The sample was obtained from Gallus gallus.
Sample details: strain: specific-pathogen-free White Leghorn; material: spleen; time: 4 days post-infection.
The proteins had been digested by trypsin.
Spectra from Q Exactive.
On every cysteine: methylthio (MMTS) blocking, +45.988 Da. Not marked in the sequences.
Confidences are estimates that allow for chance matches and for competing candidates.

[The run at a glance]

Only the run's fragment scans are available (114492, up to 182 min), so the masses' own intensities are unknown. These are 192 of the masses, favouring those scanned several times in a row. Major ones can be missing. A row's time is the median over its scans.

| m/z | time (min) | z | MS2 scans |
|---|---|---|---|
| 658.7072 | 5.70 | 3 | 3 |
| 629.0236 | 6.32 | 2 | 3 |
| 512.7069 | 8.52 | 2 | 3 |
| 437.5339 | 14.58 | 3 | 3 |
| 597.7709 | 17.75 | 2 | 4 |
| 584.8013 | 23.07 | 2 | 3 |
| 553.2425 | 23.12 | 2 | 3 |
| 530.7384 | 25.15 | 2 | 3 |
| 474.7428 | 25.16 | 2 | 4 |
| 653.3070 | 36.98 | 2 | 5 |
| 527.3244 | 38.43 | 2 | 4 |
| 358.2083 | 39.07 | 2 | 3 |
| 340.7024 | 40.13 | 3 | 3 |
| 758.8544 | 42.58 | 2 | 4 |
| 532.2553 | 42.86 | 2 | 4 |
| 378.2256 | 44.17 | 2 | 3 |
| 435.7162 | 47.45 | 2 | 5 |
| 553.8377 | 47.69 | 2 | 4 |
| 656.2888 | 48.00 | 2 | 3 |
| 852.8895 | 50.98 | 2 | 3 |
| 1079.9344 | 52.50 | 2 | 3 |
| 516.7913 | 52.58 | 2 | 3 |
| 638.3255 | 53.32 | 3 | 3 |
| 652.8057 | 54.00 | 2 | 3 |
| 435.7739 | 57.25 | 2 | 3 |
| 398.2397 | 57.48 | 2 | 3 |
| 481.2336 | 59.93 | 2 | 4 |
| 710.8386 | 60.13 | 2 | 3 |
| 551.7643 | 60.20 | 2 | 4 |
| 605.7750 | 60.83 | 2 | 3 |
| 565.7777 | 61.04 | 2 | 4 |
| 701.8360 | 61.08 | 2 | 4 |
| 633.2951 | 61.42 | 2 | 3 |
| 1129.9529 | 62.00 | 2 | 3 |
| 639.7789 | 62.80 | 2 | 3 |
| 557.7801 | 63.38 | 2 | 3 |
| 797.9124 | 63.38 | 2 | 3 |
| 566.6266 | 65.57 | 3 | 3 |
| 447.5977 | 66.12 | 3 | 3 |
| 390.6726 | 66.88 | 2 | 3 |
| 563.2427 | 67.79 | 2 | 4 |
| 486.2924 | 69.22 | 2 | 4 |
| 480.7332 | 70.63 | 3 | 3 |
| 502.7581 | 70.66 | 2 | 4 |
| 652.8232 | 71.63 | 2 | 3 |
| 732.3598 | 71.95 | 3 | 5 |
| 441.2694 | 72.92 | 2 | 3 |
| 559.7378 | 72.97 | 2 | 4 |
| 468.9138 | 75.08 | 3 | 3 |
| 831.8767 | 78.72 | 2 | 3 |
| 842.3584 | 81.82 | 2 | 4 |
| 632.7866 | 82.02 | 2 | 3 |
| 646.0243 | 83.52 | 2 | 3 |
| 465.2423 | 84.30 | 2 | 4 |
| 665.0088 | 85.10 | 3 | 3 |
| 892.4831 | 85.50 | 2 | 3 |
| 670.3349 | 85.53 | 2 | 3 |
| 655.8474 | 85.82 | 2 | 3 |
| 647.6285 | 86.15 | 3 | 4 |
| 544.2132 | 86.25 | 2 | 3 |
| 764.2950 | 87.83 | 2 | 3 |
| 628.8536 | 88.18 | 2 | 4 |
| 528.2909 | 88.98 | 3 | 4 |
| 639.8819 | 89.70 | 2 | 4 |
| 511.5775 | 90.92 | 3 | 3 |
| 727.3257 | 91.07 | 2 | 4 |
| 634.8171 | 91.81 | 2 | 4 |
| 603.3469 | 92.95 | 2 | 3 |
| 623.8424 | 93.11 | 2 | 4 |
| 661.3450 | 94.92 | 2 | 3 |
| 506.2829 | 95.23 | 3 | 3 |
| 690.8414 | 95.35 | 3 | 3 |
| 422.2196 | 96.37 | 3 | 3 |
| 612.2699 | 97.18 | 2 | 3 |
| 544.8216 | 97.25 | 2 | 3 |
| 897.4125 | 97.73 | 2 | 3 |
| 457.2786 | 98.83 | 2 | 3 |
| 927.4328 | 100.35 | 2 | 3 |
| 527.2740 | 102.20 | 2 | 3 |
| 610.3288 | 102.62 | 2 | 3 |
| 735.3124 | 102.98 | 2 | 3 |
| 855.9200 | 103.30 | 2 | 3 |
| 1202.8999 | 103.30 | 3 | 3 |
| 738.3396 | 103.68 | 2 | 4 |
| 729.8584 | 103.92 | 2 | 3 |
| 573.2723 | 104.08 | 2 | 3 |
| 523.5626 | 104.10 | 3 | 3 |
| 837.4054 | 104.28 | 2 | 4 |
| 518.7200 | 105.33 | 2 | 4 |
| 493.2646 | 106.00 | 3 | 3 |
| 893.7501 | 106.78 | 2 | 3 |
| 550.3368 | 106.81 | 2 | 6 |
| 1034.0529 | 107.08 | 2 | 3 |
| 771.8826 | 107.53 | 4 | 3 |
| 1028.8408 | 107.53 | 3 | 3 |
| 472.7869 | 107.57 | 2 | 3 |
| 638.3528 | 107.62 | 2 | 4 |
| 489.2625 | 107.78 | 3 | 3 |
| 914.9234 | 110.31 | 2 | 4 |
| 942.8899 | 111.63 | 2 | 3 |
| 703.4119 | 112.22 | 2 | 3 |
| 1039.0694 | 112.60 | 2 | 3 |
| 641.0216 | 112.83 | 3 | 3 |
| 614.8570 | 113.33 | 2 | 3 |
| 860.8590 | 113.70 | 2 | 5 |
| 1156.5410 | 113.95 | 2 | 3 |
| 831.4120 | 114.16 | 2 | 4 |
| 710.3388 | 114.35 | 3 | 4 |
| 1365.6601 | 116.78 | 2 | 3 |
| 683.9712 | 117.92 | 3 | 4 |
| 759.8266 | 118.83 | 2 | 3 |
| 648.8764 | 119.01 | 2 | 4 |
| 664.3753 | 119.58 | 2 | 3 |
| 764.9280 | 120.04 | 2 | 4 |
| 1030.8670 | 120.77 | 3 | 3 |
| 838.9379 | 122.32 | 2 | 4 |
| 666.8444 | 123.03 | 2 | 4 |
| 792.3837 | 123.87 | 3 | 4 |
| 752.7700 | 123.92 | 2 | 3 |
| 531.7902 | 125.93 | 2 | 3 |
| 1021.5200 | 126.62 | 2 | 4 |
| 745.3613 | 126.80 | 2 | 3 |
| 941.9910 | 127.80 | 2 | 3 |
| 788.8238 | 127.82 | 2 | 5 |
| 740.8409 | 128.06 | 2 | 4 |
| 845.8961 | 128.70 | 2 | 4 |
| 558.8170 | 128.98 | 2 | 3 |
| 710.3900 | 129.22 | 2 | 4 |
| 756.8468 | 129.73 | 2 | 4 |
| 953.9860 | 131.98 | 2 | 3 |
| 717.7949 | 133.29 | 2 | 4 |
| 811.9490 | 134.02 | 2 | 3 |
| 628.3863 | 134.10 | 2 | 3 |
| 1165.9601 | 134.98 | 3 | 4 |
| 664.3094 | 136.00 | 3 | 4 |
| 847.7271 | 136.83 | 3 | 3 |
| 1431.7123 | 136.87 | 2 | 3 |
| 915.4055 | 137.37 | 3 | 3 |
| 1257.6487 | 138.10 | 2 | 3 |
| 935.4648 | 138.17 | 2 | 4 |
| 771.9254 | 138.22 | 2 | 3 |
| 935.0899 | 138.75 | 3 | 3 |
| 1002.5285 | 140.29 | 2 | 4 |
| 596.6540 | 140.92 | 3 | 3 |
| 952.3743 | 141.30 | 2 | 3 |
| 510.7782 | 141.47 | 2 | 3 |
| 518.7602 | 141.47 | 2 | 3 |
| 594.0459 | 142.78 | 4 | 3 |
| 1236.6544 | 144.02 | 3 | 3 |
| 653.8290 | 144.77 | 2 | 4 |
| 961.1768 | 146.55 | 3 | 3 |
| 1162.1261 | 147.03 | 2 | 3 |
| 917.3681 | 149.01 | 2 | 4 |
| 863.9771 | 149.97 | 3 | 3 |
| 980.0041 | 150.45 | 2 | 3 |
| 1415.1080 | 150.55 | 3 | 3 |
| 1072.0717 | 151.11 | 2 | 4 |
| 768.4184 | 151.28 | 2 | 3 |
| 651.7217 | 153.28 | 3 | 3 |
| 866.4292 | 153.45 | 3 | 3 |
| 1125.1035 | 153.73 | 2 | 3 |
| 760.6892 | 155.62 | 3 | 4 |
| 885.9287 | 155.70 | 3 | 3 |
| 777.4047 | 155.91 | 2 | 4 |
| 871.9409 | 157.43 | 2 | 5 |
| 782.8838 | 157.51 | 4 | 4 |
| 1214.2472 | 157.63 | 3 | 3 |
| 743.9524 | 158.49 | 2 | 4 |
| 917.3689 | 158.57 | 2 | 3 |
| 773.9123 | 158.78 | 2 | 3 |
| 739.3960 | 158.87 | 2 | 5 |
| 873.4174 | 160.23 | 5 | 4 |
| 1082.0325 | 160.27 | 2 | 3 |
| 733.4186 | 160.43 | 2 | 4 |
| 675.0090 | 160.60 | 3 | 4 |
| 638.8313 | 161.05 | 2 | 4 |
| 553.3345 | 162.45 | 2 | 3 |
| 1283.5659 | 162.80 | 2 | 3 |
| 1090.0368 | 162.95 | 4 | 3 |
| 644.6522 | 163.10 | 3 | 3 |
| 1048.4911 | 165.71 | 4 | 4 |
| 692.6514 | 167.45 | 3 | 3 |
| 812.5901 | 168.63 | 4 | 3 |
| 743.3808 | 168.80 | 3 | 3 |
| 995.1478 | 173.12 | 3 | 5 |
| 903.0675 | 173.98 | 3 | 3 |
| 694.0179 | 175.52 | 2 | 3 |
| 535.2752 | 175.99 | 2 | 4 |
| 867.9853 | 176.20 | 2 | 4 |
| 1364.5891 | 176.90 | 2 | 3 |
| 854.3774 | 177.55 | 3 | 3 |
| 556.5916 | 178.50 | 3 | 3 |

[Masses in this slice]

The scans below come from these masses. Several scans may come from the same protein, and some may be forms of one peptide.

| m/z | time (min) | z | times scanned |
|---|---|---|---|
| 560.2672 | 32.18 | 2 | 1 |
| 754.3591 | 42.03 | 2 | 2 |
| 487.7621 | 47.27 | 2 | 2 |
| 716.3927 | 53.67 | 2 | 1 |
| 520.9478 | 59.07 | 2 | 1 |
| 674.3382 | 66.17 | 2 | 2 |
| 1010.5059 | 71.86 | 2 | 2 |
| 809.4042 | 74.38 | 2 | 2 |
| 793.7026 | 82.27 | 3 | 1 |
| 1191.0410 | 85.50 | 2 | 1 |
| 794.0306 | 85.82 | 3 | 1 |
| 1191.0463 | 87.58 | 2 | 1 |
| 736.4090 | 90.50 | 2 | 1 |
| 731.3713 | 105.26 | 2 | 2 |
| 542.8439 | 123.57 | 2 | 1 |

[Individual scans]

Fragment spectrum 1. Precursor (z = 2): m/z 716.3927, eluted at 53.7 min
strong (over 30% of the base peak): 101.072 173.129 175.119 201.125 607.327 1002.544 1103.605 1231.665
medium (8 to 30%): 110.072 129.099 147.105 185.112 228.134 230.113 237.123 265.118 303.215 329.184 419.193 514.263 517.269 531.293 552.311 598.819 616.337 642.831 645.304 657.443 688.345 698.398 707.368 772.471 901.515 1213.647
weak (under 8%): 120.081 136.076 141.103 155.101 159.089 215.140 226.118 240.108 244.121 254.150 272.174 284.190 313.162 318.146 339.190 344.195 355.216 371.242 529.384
Candidate peptides: {"TVQTTEDQILKR": "very strong, 99%"}
Protein: Vinculin (VCL, P12003)
Ion assignments: imm Q 101.072 | a2 173.129 | y1 175.119 | b2 201.125 | int. VQ 228.134 | int. QT 230.113 | y2 303.215 | b3 329.184 | y4 529.384 | y9 2+ 552.311 | y10-H2O 2+ 607.327 | y10 2+ 616.337 | y5 657.443 | y6 772.471 | y7 901.515 | y8 1002.544 | y9 1103.605 | y10-H2O 1213.647 | y10 1231.665

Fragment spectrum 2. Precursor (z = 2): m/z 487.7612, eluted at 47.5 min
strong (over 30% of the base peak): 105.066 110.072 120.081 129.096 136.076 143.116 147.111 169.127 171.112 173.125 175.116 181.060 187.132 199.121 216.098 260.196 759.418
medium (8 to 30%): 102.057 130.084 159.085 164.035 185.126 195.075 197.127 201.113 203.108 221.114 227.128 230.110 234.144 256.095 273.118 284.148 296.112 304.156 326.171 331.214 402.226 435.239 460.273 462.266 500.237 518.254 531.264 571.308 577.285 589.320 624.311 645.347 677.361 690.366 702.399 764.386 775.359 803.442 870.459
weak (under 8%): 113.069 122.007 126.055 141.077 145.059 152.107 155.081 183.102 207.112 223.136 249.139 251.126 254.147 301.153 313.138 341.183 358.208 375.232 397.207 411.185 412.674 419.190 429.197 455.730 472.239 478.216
Candidate peptides: {"SQGIEEALK": "very strong, 99%"}
Protein: Vinculin (VCL, P12003)
Ion assignments: y1-NH3 130.084 | y1 147.111 | b2 216.098 | b3-NH3 256.095 | y2 260.196 | b3 273.118 | int. GIEE 429.197 | y8-H2O 2+ 435.239 | y4 460.273 | y5-H2O 571.308 | y5 589.320 | y6 702.399 | y7 759.418 | y8-NH3 870.459

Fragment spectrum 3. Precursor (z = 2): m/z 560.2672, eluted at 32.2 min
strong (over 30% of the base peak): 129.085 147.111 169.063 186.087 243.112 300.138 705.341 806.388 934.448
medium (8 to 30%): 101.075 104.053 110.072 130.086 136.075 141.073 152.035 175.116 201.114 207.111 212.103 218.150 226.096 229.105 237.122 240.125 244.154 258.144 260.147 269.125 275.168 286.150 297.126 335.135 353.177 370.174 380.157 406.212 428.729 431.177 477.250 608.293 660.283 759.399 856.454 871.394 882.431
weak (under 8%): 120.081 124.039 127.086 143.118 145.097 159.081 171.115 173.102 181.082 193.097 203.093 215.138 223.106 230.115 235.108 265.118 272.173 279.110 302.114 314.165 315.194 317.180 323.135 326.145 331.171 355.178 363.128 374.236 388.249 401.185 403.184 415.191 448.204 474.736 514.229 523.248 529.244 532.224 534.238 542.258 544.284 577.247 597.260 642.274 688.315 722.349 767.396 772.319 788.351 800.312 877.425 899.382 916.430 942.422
Candidate peptides: {"GQGATPMAMQK": "very strong, 99%"}
Protein: Vinculin (VCL, P12003)
Ion assignments: imm M 104.053 | y1-NH3 130.086 | y1 147.111 | b2-NH3 169.063 | b2 186.087 | int. GAT-H2O 212.103 | int. GAT 230.115 | b3 243.112 | y2-NH3 258.144 | y2 275.168 | int. PMA 300.138 | y6 2+ 353.177 | int. ATPM 401.185 | y3 406.212 | b5 415.191 | int. PMAM 431.177 | y4 477.250 | y10-NH3 2+ 523.248 | y5 608.293 | y6-NH3 688.315 | y6 705.341 | y7 806.388 | y8 877.425 | y9-H2O 916.430 | y9 934.448

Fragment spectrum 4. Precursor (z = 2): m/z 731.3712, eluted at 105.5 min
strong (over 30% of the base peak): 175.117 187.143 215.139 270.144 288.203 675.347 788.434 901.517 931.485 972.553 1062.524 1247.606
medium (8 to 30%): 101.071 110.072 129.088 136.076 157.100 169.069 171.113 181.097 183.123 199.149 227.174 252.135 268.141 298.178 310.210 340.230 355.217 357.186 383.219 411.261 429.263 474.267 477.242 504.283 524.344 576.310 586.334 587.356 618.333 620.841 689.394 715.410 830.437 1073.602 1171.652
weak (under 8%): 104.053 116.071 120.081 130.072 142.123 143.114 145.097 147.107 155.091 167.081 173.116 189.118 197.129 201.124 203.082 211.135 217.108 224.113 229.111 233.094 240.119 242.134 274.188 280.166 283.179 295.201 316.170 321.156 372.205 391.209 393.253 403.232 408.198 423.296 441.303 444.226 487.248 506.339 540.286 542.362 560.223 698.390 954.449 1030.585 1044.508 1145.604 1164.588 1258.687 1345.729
Candidate peptides: {"TLGQMTDQLADLR": "very strong, 99%"}
Protein: Vinculin (VCL, P12003)
Ion assignments: imm Q 101.071 | imm M 104.053 | y1 175.117 | a2 187.143 | b2-H2O 197.129 | b2 215.139 | y2 288.203 | y3 403.232 | y4 474.267 | y5 587.356 | y6-NH3 698.390 | y6 715.410 | y7 830.437 | y8 931.485 | y9-H2O 1044.508 | y9 1062.524 | y11 1247.606

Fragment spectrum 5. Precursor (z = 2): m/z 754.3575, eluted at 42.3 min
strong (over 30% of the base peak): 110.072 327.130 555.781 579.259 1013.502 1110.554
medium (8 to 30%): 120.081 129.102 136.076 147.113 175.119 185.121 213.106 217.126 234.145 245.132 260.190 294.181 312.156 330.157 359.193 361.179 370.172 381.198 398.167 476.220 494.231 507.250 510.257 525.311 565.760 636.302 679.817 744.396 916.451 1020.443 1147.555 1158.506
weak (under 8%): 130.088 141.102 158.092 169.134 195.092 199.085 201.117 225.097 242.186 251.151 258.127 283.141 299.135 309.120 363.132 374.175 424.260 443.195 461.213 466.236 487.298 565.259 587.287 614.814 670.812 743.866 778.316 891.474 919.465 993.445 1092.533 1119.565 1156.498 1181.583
Candidate peptides: {"DPNAPPGDAGEQAIR": "very strong, 99%"}
Protein: Vinculin (VCL, P12003)
Ion assignments: y1-NH3 158.092 | y1 175.119 | int. PNA 283.141 | a3 299.135 | b3-H2O 309.120 | b3 327.130 | a4 370.172 | b4 398.167 | y4 487.298 | y10 2+ 507.250 | y11 2+ 555.781 | y7 744.396 | y9 916.451 | y10 1013.502 | y11-H2O 1092.533 | y11 1110.554 | y12 1181.583

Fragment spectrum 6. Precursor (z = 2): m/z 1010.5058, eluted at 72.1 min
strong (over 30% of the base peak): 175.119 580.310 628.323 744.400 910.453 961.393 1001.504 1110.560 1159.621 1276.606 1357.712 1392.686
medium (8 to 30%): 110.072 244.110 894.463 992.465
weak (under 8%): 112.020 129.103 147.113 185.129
Relative to scan 5, this peptide measures about 512.30 Da heavier. The peaks in common include that scan's y1, y7 and y11. Shifted by that mass: that scan's b4 to 910.453 (b8 here).
Candidate peptides: {"GWLRDPNAPPGDAGEQAIR": "strong, 90%"}
Protein: Vinculin (VCL, P12003)
Ion assignments: y1 175.119 | int. AI 185.129 | b2 244.110 | b5 628.323 | y7 744.400 | b8 910.453 | parent-H2O 2+ 1001.504 | y11 1110.560 | b12 1276.606 | y14 1392.686

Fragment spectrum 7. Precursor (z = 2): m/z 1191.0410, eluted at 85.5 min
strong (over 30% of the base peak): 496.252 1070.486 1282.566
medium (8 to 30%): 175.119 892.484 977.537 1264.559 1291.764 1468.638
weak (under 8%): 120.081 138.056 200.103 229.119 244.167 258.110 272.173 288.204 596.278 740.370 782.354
Candidate peptides: {"IDAAQNWLADPN(deam)GGSEGEEHIR at M+1": "strong, 85%"}
Protein: Vinculin (VCL, P12003)
Ion assignments: y1 175.119 | int. AQ 200.103 | b2 229.119 | int. DAA 258.110 | y2 288.204 | b6-NH3 596.278 | y6 740.370 | b7-NH3 782.354 | y10 1070.486 | y12-H2O 1264.559 | y12 1282.566 | y14 1468.638

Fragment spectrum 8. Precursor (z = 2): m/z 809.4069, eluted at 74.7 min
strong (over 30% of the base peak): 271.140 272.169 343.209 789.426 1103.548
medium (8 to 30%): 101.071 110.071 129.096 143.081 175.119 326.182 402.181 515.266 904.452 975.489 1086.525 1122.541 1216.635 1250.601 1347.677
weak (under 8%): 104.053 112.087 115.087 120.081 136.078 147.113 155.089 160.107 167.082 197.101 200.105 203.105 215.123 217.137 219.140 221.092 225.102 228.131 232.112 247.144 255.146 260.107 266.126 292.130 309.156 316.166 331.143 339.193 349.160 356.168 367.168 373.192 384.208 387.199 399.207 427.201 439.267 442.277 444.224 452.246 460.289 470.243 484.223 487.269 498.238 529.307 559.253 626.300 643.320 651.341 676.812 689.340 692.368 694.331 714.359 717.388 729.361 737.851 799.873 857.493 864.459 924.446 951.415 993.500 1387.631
Candidate peptides: {"AAQMLQADPYSVPAR": "very strong, 98%"}
Protein: Vinculin (VCL, P12003)
Ion assignments: imm Q 101.071 | imm M 104.053 | imm R-NH3 112.087 | a2 115.087 | imm Y 136.078 | b2 143.081 | y1 175.119 | int. AQ 200.105 | int. QM-CO 232.112 | int. QM 260.107 | b3 271.140 | y3-NH3 326.182 | int. AQM 331.143 | y3 343.209 | int. QML 373.192 | b4 402.181 | y4 442.277 | a5 487.269 | b5-NH3 498.238 | b5 515.266 | y5 529.307 | b6-NH3 626.300 | b6 643.320 | y6 692.368 | b7 714.359 | y13-H2O 2+ 729.361 | y7 789.426 | y8 904.452 | y9 975.489 | y10-NH3 1086.525 | y10 1103.548 | y11 1216.635 | y12 1347.677

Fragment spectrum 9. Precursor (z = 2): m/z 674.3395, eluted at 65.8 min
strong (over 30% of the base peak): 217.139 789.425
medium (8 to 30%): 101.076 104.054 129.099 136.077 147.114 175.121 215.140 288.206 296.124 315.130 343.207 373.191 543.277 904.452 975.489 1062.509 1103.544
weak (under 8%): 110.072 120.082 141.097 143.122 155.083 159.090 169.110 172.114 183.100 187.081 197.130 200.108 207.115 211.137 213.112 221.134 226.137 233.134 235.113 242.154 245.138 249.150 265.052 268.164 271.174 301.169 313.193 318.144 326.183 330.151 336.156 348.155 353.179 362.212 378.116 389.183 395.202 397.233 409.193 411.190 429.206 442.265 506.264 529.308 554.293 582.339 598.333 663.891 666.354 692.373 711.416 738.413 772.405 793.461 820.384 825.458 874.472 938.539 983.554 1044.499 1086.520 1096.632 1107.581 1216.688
Compared with scan 8, the neutral mass is about 270.13 Da lighter. Recurring here: scan 8's y1, y3, y5, y6, y7, y8, y9 and y10. Moved by the same mass: scan 8's b6 to 373.191 (b3 here).
Candidate peptides: {"MLQADPYSVPAR": "very strong, 99%"}
Protein: Vinculin (VCL, P12003)
Ion assignments: imm M 104.054 | imm Y 136.077 | y1 175.121 | int. VP 197.130 | a2 217.139 | int. VPA 268.164 | int. QAD 315.130 | y3-NH3 326.183 | y3 343.207 | int. PYS 348.155 | b3 373.191 | y5 529.308 | y10-H2O 2+ 543.277 | y6 692.373 | y7-NH3 772.405 | y7 789.425 | y8 904.452 | y9 975.489 | y10-NH3 1086.520 | y10 1103.544

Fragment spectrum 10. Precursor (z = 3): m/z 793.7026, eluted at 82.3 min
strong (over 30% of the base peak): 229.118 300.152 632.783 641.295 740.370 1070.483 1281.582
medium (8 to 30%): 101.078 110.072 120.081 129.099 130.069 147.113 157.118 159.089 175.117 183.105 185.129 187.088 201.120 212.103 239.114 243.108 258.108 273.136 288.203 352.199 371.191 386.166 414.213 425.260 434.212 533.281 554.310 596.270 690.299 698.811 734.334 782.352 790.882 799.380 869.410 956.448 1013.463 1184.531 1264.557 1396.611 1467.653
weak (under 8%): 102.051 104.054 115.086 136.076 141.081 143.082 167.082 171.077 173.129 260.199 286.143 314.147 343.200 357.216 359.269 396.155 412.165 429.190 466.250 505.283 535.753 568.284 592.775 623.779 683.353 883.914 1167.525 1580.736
Candidate peptides: {"IDAAQNWLADPNGGSEGEEHIR": "very strong, 99%"}
Protein: Vinculin (VCL, P12003)
Ion assignments: imm H 110.072 | int. AA-CO 115.086 | int. AA 143.082 | imm W 159.089 | y1 175.117 | int. LA 185.129 | a2 201.120 | int. PN 212.103 | b2 229.118 | int. QN 243.108 | int. DAA 258.108 | y2 288.203 | b3 300.152 | int. AQN 314.147 | a4 343.200 | b4 371.191 | int. DAAQ 386.166 | int. EEH 396.155 | int. NWL 414.213 | y3 425.260 | int. QNW 429.190 | y10 2+ 535.753 | y4 554.310 | y11 2+ 592.775 | b6-NH3 596.270 | y12-NH3 2+ 632.783 | y12 2+ 641.295 | y5 683.353 | y13-NH3 2+ 690.299 | y13 2+ 698.811 | y14 2+ 734.334 | y6 740.370 | b7-NH3 782.352 | y15 2+ 790.882 | b7 799.380 | y7 869.410 | y16 2+ 883.914 | y8 956.448 | y9 1013.463 | y10 1070.483 | y11-NH3 1167.525 | y11 1184.531 | y12-NH3 1264.557 | y12 1281.582 | y13 1396.611 | y14 1467.653 | y15 1580.736

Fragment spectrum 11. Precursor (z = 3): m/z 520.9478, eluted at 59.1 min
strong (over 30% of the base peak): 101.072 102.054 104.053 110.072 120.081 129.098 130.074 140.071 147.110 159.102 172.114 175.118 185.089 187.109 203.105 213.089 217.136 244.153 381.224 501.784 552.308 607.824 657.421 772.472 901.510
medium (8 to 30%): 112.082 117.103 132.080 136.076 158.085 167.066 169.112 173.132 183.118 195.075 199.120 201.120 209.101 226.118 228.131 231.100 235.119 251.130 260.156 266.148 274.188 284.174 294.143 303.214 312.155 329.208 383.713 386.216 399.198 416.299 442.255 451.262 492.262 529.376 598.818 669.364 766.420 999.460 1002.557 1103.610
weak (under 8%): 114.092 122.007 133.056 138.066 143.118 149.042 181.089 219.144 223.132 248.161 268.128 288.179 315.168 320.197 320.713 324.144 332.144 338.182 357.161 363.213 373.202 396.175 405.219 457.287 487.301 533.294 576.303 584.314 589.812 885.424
Relative to scan 1, the neutral mass is about 129.05 Da heavier. The peaks in common include scan 1's y1, y2, y4, y6, y7, y8, y9 and y9 2+.
Candidate peptides: {"ETVQTTEDQILKR": "very strong, 99%"}
Protein: Vinculin (VCL, P12003)
Ion assignments: imm Q 101.072 | a1 102.054 | y1 175.118 | a2 203.105 | b2-H2O 213.089 | b2 231.100 | y2 303.214 | b3-H2O 312.155 | y5-NH3 2+ 320.713 | int. TTE 332.144 | y3 416.299 | y7-H2O 2+ 442.255 | y7 2+ 451.262 | y8 2+ 501.784 | y4 529.376 | y9 2+ 552.308 | y10-NH3 2+ 607.824 | y6 772.472 | y7 901.510 | y8 1002.557 | y9 1103.610

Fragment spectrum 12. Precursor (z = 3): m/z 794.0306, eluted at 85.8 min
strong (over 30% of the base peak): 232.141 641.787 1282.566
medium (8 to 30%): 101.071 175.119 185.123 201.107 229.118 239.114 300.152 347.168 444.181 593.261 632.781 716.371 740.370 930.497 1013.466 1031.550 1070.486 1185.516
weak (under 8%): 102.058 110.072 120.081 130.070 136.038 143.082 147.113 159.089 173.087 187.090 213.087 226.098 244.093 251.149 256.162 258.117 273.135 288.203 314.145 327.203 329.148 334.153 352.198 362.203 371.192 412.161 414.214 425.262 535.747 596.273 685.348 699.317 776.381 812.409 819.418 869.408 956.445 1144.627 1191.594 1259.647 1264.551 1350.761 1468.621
Relative to scan 10, the neutral mass is about 0.98 Da heavier. Recurring here: that scan's y2, y3, y6, y7, y8, y9, y10 and y10 2+. Shifted by that mass, divided by the ion's charge: that scan's y11 to 1185.516, y11 2+ to 593.261, y12 to 1282.566, y12 2+ to 641.787, y14 to 1468.621.
Candidate peptides: {"IDAAQNWLADPN(deam)GGSEGEEHIR": "very strong, 99%"}
Protein: Vinculin (VCL, P12003)
Ion assignments: imm Q 101.071 | imm H 110.072 | int. AA 143.082 | imm W 159.089 | y1 175.119 | int. DP 213.087 | b2 229.118 | int. HI 251.149 | y2 288.203 | b3 300.152 | int. AQN 314.145 | b4 371.192 | int. NWL 414.214 | y3 425.262 | y10 2+ 535.747 | y11 2+ 593.261 | b6-NH3 596.273 | y12-H2O 2+ 632.781 | y12 2+ 641.787 | y6 740.370 | y7 869.408 | y8 956.445 | y9 1013.466 | y10 1070.486 | y11 1185.516 | y12-H2O 1264.551 | y12 1282.566 | y14 1468.621

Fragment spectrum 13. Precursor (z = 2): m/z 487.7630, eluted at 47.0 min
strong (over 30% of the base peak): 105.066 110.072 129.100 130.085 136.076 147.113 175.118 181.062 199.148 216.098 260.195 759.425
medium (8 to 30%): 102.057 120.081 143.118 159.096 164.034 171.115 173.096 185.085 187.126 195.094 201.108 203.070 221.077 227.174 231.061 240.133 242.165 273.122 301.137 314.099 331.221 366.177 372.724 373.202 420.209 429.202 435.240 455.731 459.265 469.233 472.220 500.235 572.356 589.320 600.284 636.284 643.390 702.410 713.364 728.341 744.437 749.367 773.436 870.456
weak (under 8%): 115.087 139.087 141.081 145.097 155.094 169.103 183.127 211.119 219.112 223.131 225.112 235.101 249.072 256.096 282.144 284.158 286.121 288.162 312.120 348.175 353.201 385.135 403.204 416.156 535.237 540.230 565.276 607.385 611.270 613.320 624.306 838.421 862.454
Same precursor as scan 2. Shared peaks include that scan's b2, b3, y1, y2, y5, y6 and y7.
Candidate peptides: {"SQGIEEALK": "strong, 95%"}
Protein: Vinculin (VCL, P12003)
Ion assignments: y1-NH3 130.085 | y1 147.113 | b2 216.098 | b3-NH3 256.096 | y2 260.195 | b3 273.122 | y8-H2O 2+ 435.240 | y5 589.320 | y6 702.410 | y7 759.425 | y8-NH3 870.456

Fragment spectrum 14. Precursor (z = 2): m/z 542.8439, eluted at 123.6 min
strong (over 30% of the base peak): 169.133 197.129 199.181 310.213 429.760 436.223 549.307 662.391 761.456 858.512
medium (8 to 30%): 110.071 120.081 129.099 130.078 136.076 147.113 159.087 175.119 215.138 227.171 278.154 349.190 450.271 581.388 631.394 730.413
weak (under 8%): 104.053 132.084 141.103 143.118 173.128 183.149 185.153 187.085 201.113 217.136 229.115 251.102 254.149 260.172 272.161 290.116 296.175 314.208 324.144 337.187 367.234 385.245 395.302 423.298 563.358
Candidate peptides: {"LLPVLISAMK": "very strong, 99%"}
Protein: Vinculin (VCL, P12003)
Ion assignments: imm M 104.053 | y1 147.113 | int. PV-CO 169.133 | int. PV 197.129 | a2 199.181 | int. ISA-H2O 254.149 | int. ISA 272.161 | y2 278.154 | int. SAM 290.116 | int. LPV 310.213 | int. LIS 314.208 | y3 349.190 | int. LISA 385.245 | a4 395.302 | b4 423.298 | y8 2+ 429.760 | y4 436.223 | y5 549.307 | y6 662.391 | y7 761.456 | y8 858.512

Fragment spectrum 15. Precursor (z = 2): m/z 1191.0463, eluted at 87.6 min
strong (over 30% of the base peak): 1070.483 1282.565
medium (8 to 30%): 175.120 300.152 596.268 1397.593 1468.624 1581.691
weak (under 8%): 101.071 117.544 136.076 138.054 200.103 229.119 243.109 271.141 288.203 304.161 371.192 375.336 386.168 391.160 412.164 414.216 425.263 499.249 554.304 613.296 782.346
Candidate peptides: {"IDAAQNWLADPN(deam)GGSEGEEHIR at M+1": "strong, 90%"}
Protein: Vinculin (VCL, P12003)
Ion assignments: imm Q 101.071 | y1 175.120 | int. AQ 200.103 | b2 229.119 | int. QN 243.109 | int. AAQ 271.141 | y2 288.203 | b3 300.152 | b4 371.192 | int. DAAQ 386.168 | int. NWL 414.216 | y3 425.263 | b5 499.249 | y4 554.304 | b6-NH3 596.268 | b6 613.296 | b7-NH3 782.346 | y10 1070.483 | y12 1282.565 | y13 1397.593 | y14 1468.624 | y15 1581.691

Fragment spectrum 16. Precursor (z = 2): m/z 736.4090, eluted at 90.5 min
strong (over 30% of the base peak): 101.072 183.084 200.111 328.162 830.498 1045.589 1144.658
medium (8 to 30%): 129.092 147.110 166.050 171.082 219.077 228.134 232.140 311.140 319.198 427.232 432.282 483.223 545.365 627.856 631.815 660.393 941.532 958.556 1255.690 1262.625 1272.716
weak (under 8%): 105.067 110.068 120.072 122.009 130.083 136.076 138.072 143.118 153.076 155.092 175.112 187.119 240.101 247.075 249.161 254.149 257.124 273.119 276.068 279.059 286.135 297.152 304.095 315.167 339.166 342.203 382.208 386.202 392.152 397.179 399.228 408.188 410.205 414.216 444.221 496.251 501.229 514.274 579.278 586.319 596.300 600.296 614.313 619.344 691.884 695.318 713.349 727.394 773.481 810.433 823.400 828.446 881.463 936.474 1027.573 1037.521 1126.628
Candidate peptides: {"AQQVSQGLDLLTAK": "very strong, 99%"}
Protein: Vinculin (VCL, P12003)
Ion assignments: imm Q 101.072 | int. QV 228.134 | int. QQ 257.124 | int. SQG 273.119 | int. QVS 315.167 | y3 319.198 | b3 328.162 | int. LDL 342.203 | int. SQGL 386.202 | b4-NH3 410.205 | b4 427.232 | y4 432.282 | b5-H2O 496.251 | y5 545.365 | y12-H2O 2+ 627.856 | y6 660.393 | y13-H2O 2+ 691.884 | y7 773.481 | y8 830.498 | y9-NH3 941.532 | y9 958.556 | y10-H2O 1027.573 | y10 1045.589 | y11 1144.658 | y12-NH3 1255.690 | y12 1272.716

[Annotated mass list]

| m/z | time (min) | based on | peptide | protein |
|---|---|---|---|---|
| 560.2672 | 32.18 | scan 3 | GQGATPMAMQK | VCL |
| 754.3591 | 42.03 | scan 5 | DPNAPPGDAGEQAIR | VCL |
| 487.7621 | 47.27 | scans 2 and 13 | SQGIEEALK | VCL |
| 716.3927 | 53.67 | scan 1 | TVQTTEDQILKR | VCL |
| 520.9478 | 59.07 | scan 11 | ETVQTTEDQILKR | VCL |
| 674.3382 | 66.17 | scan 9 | MLQADPYSVPAR | VCL |
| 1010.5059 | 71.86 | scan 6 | GWLRDPNAPPGDAGEQAIR | VCL |
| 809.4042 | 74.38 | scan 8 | AAQMLQADPYSVPAR | VCL |
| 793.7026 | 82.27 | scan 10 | IDAAQNWLADPNGGSEGEEHIR | VCL |
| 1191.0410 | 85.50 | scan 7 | IDAAQNWLADPN(deam)GGSEGEEHIR at M+1 | VCL |
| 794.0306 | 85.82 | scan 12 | IDAAQNWLADPN(deam)GGSEGEEHIR | VCL |
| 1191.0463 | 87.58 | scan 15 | IDAAQNWLADPN(deam)GGSEGEEHIR at M+1 | VCL |
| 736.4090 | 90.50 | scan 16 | AQQVSQGLDLLTAK | VCL |
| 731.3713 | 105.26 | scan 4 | TLGQMTDQLADLR | VCL |
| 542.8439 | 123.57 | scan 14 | LLPVLISAMK | VCL |

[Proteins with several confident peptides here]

- Scans 1, 2, 3, 4, 5, 6, 7, 8, 9, 10, 11, 12, 13, 14, 15 and 16: 12 peptides of Vinculin (VCL, P12003). These scans cover residues 60-72, 91-105, 201-210, 220-228, 282-300, 327-339, 342-366 and 388-409 of its 1135 residues.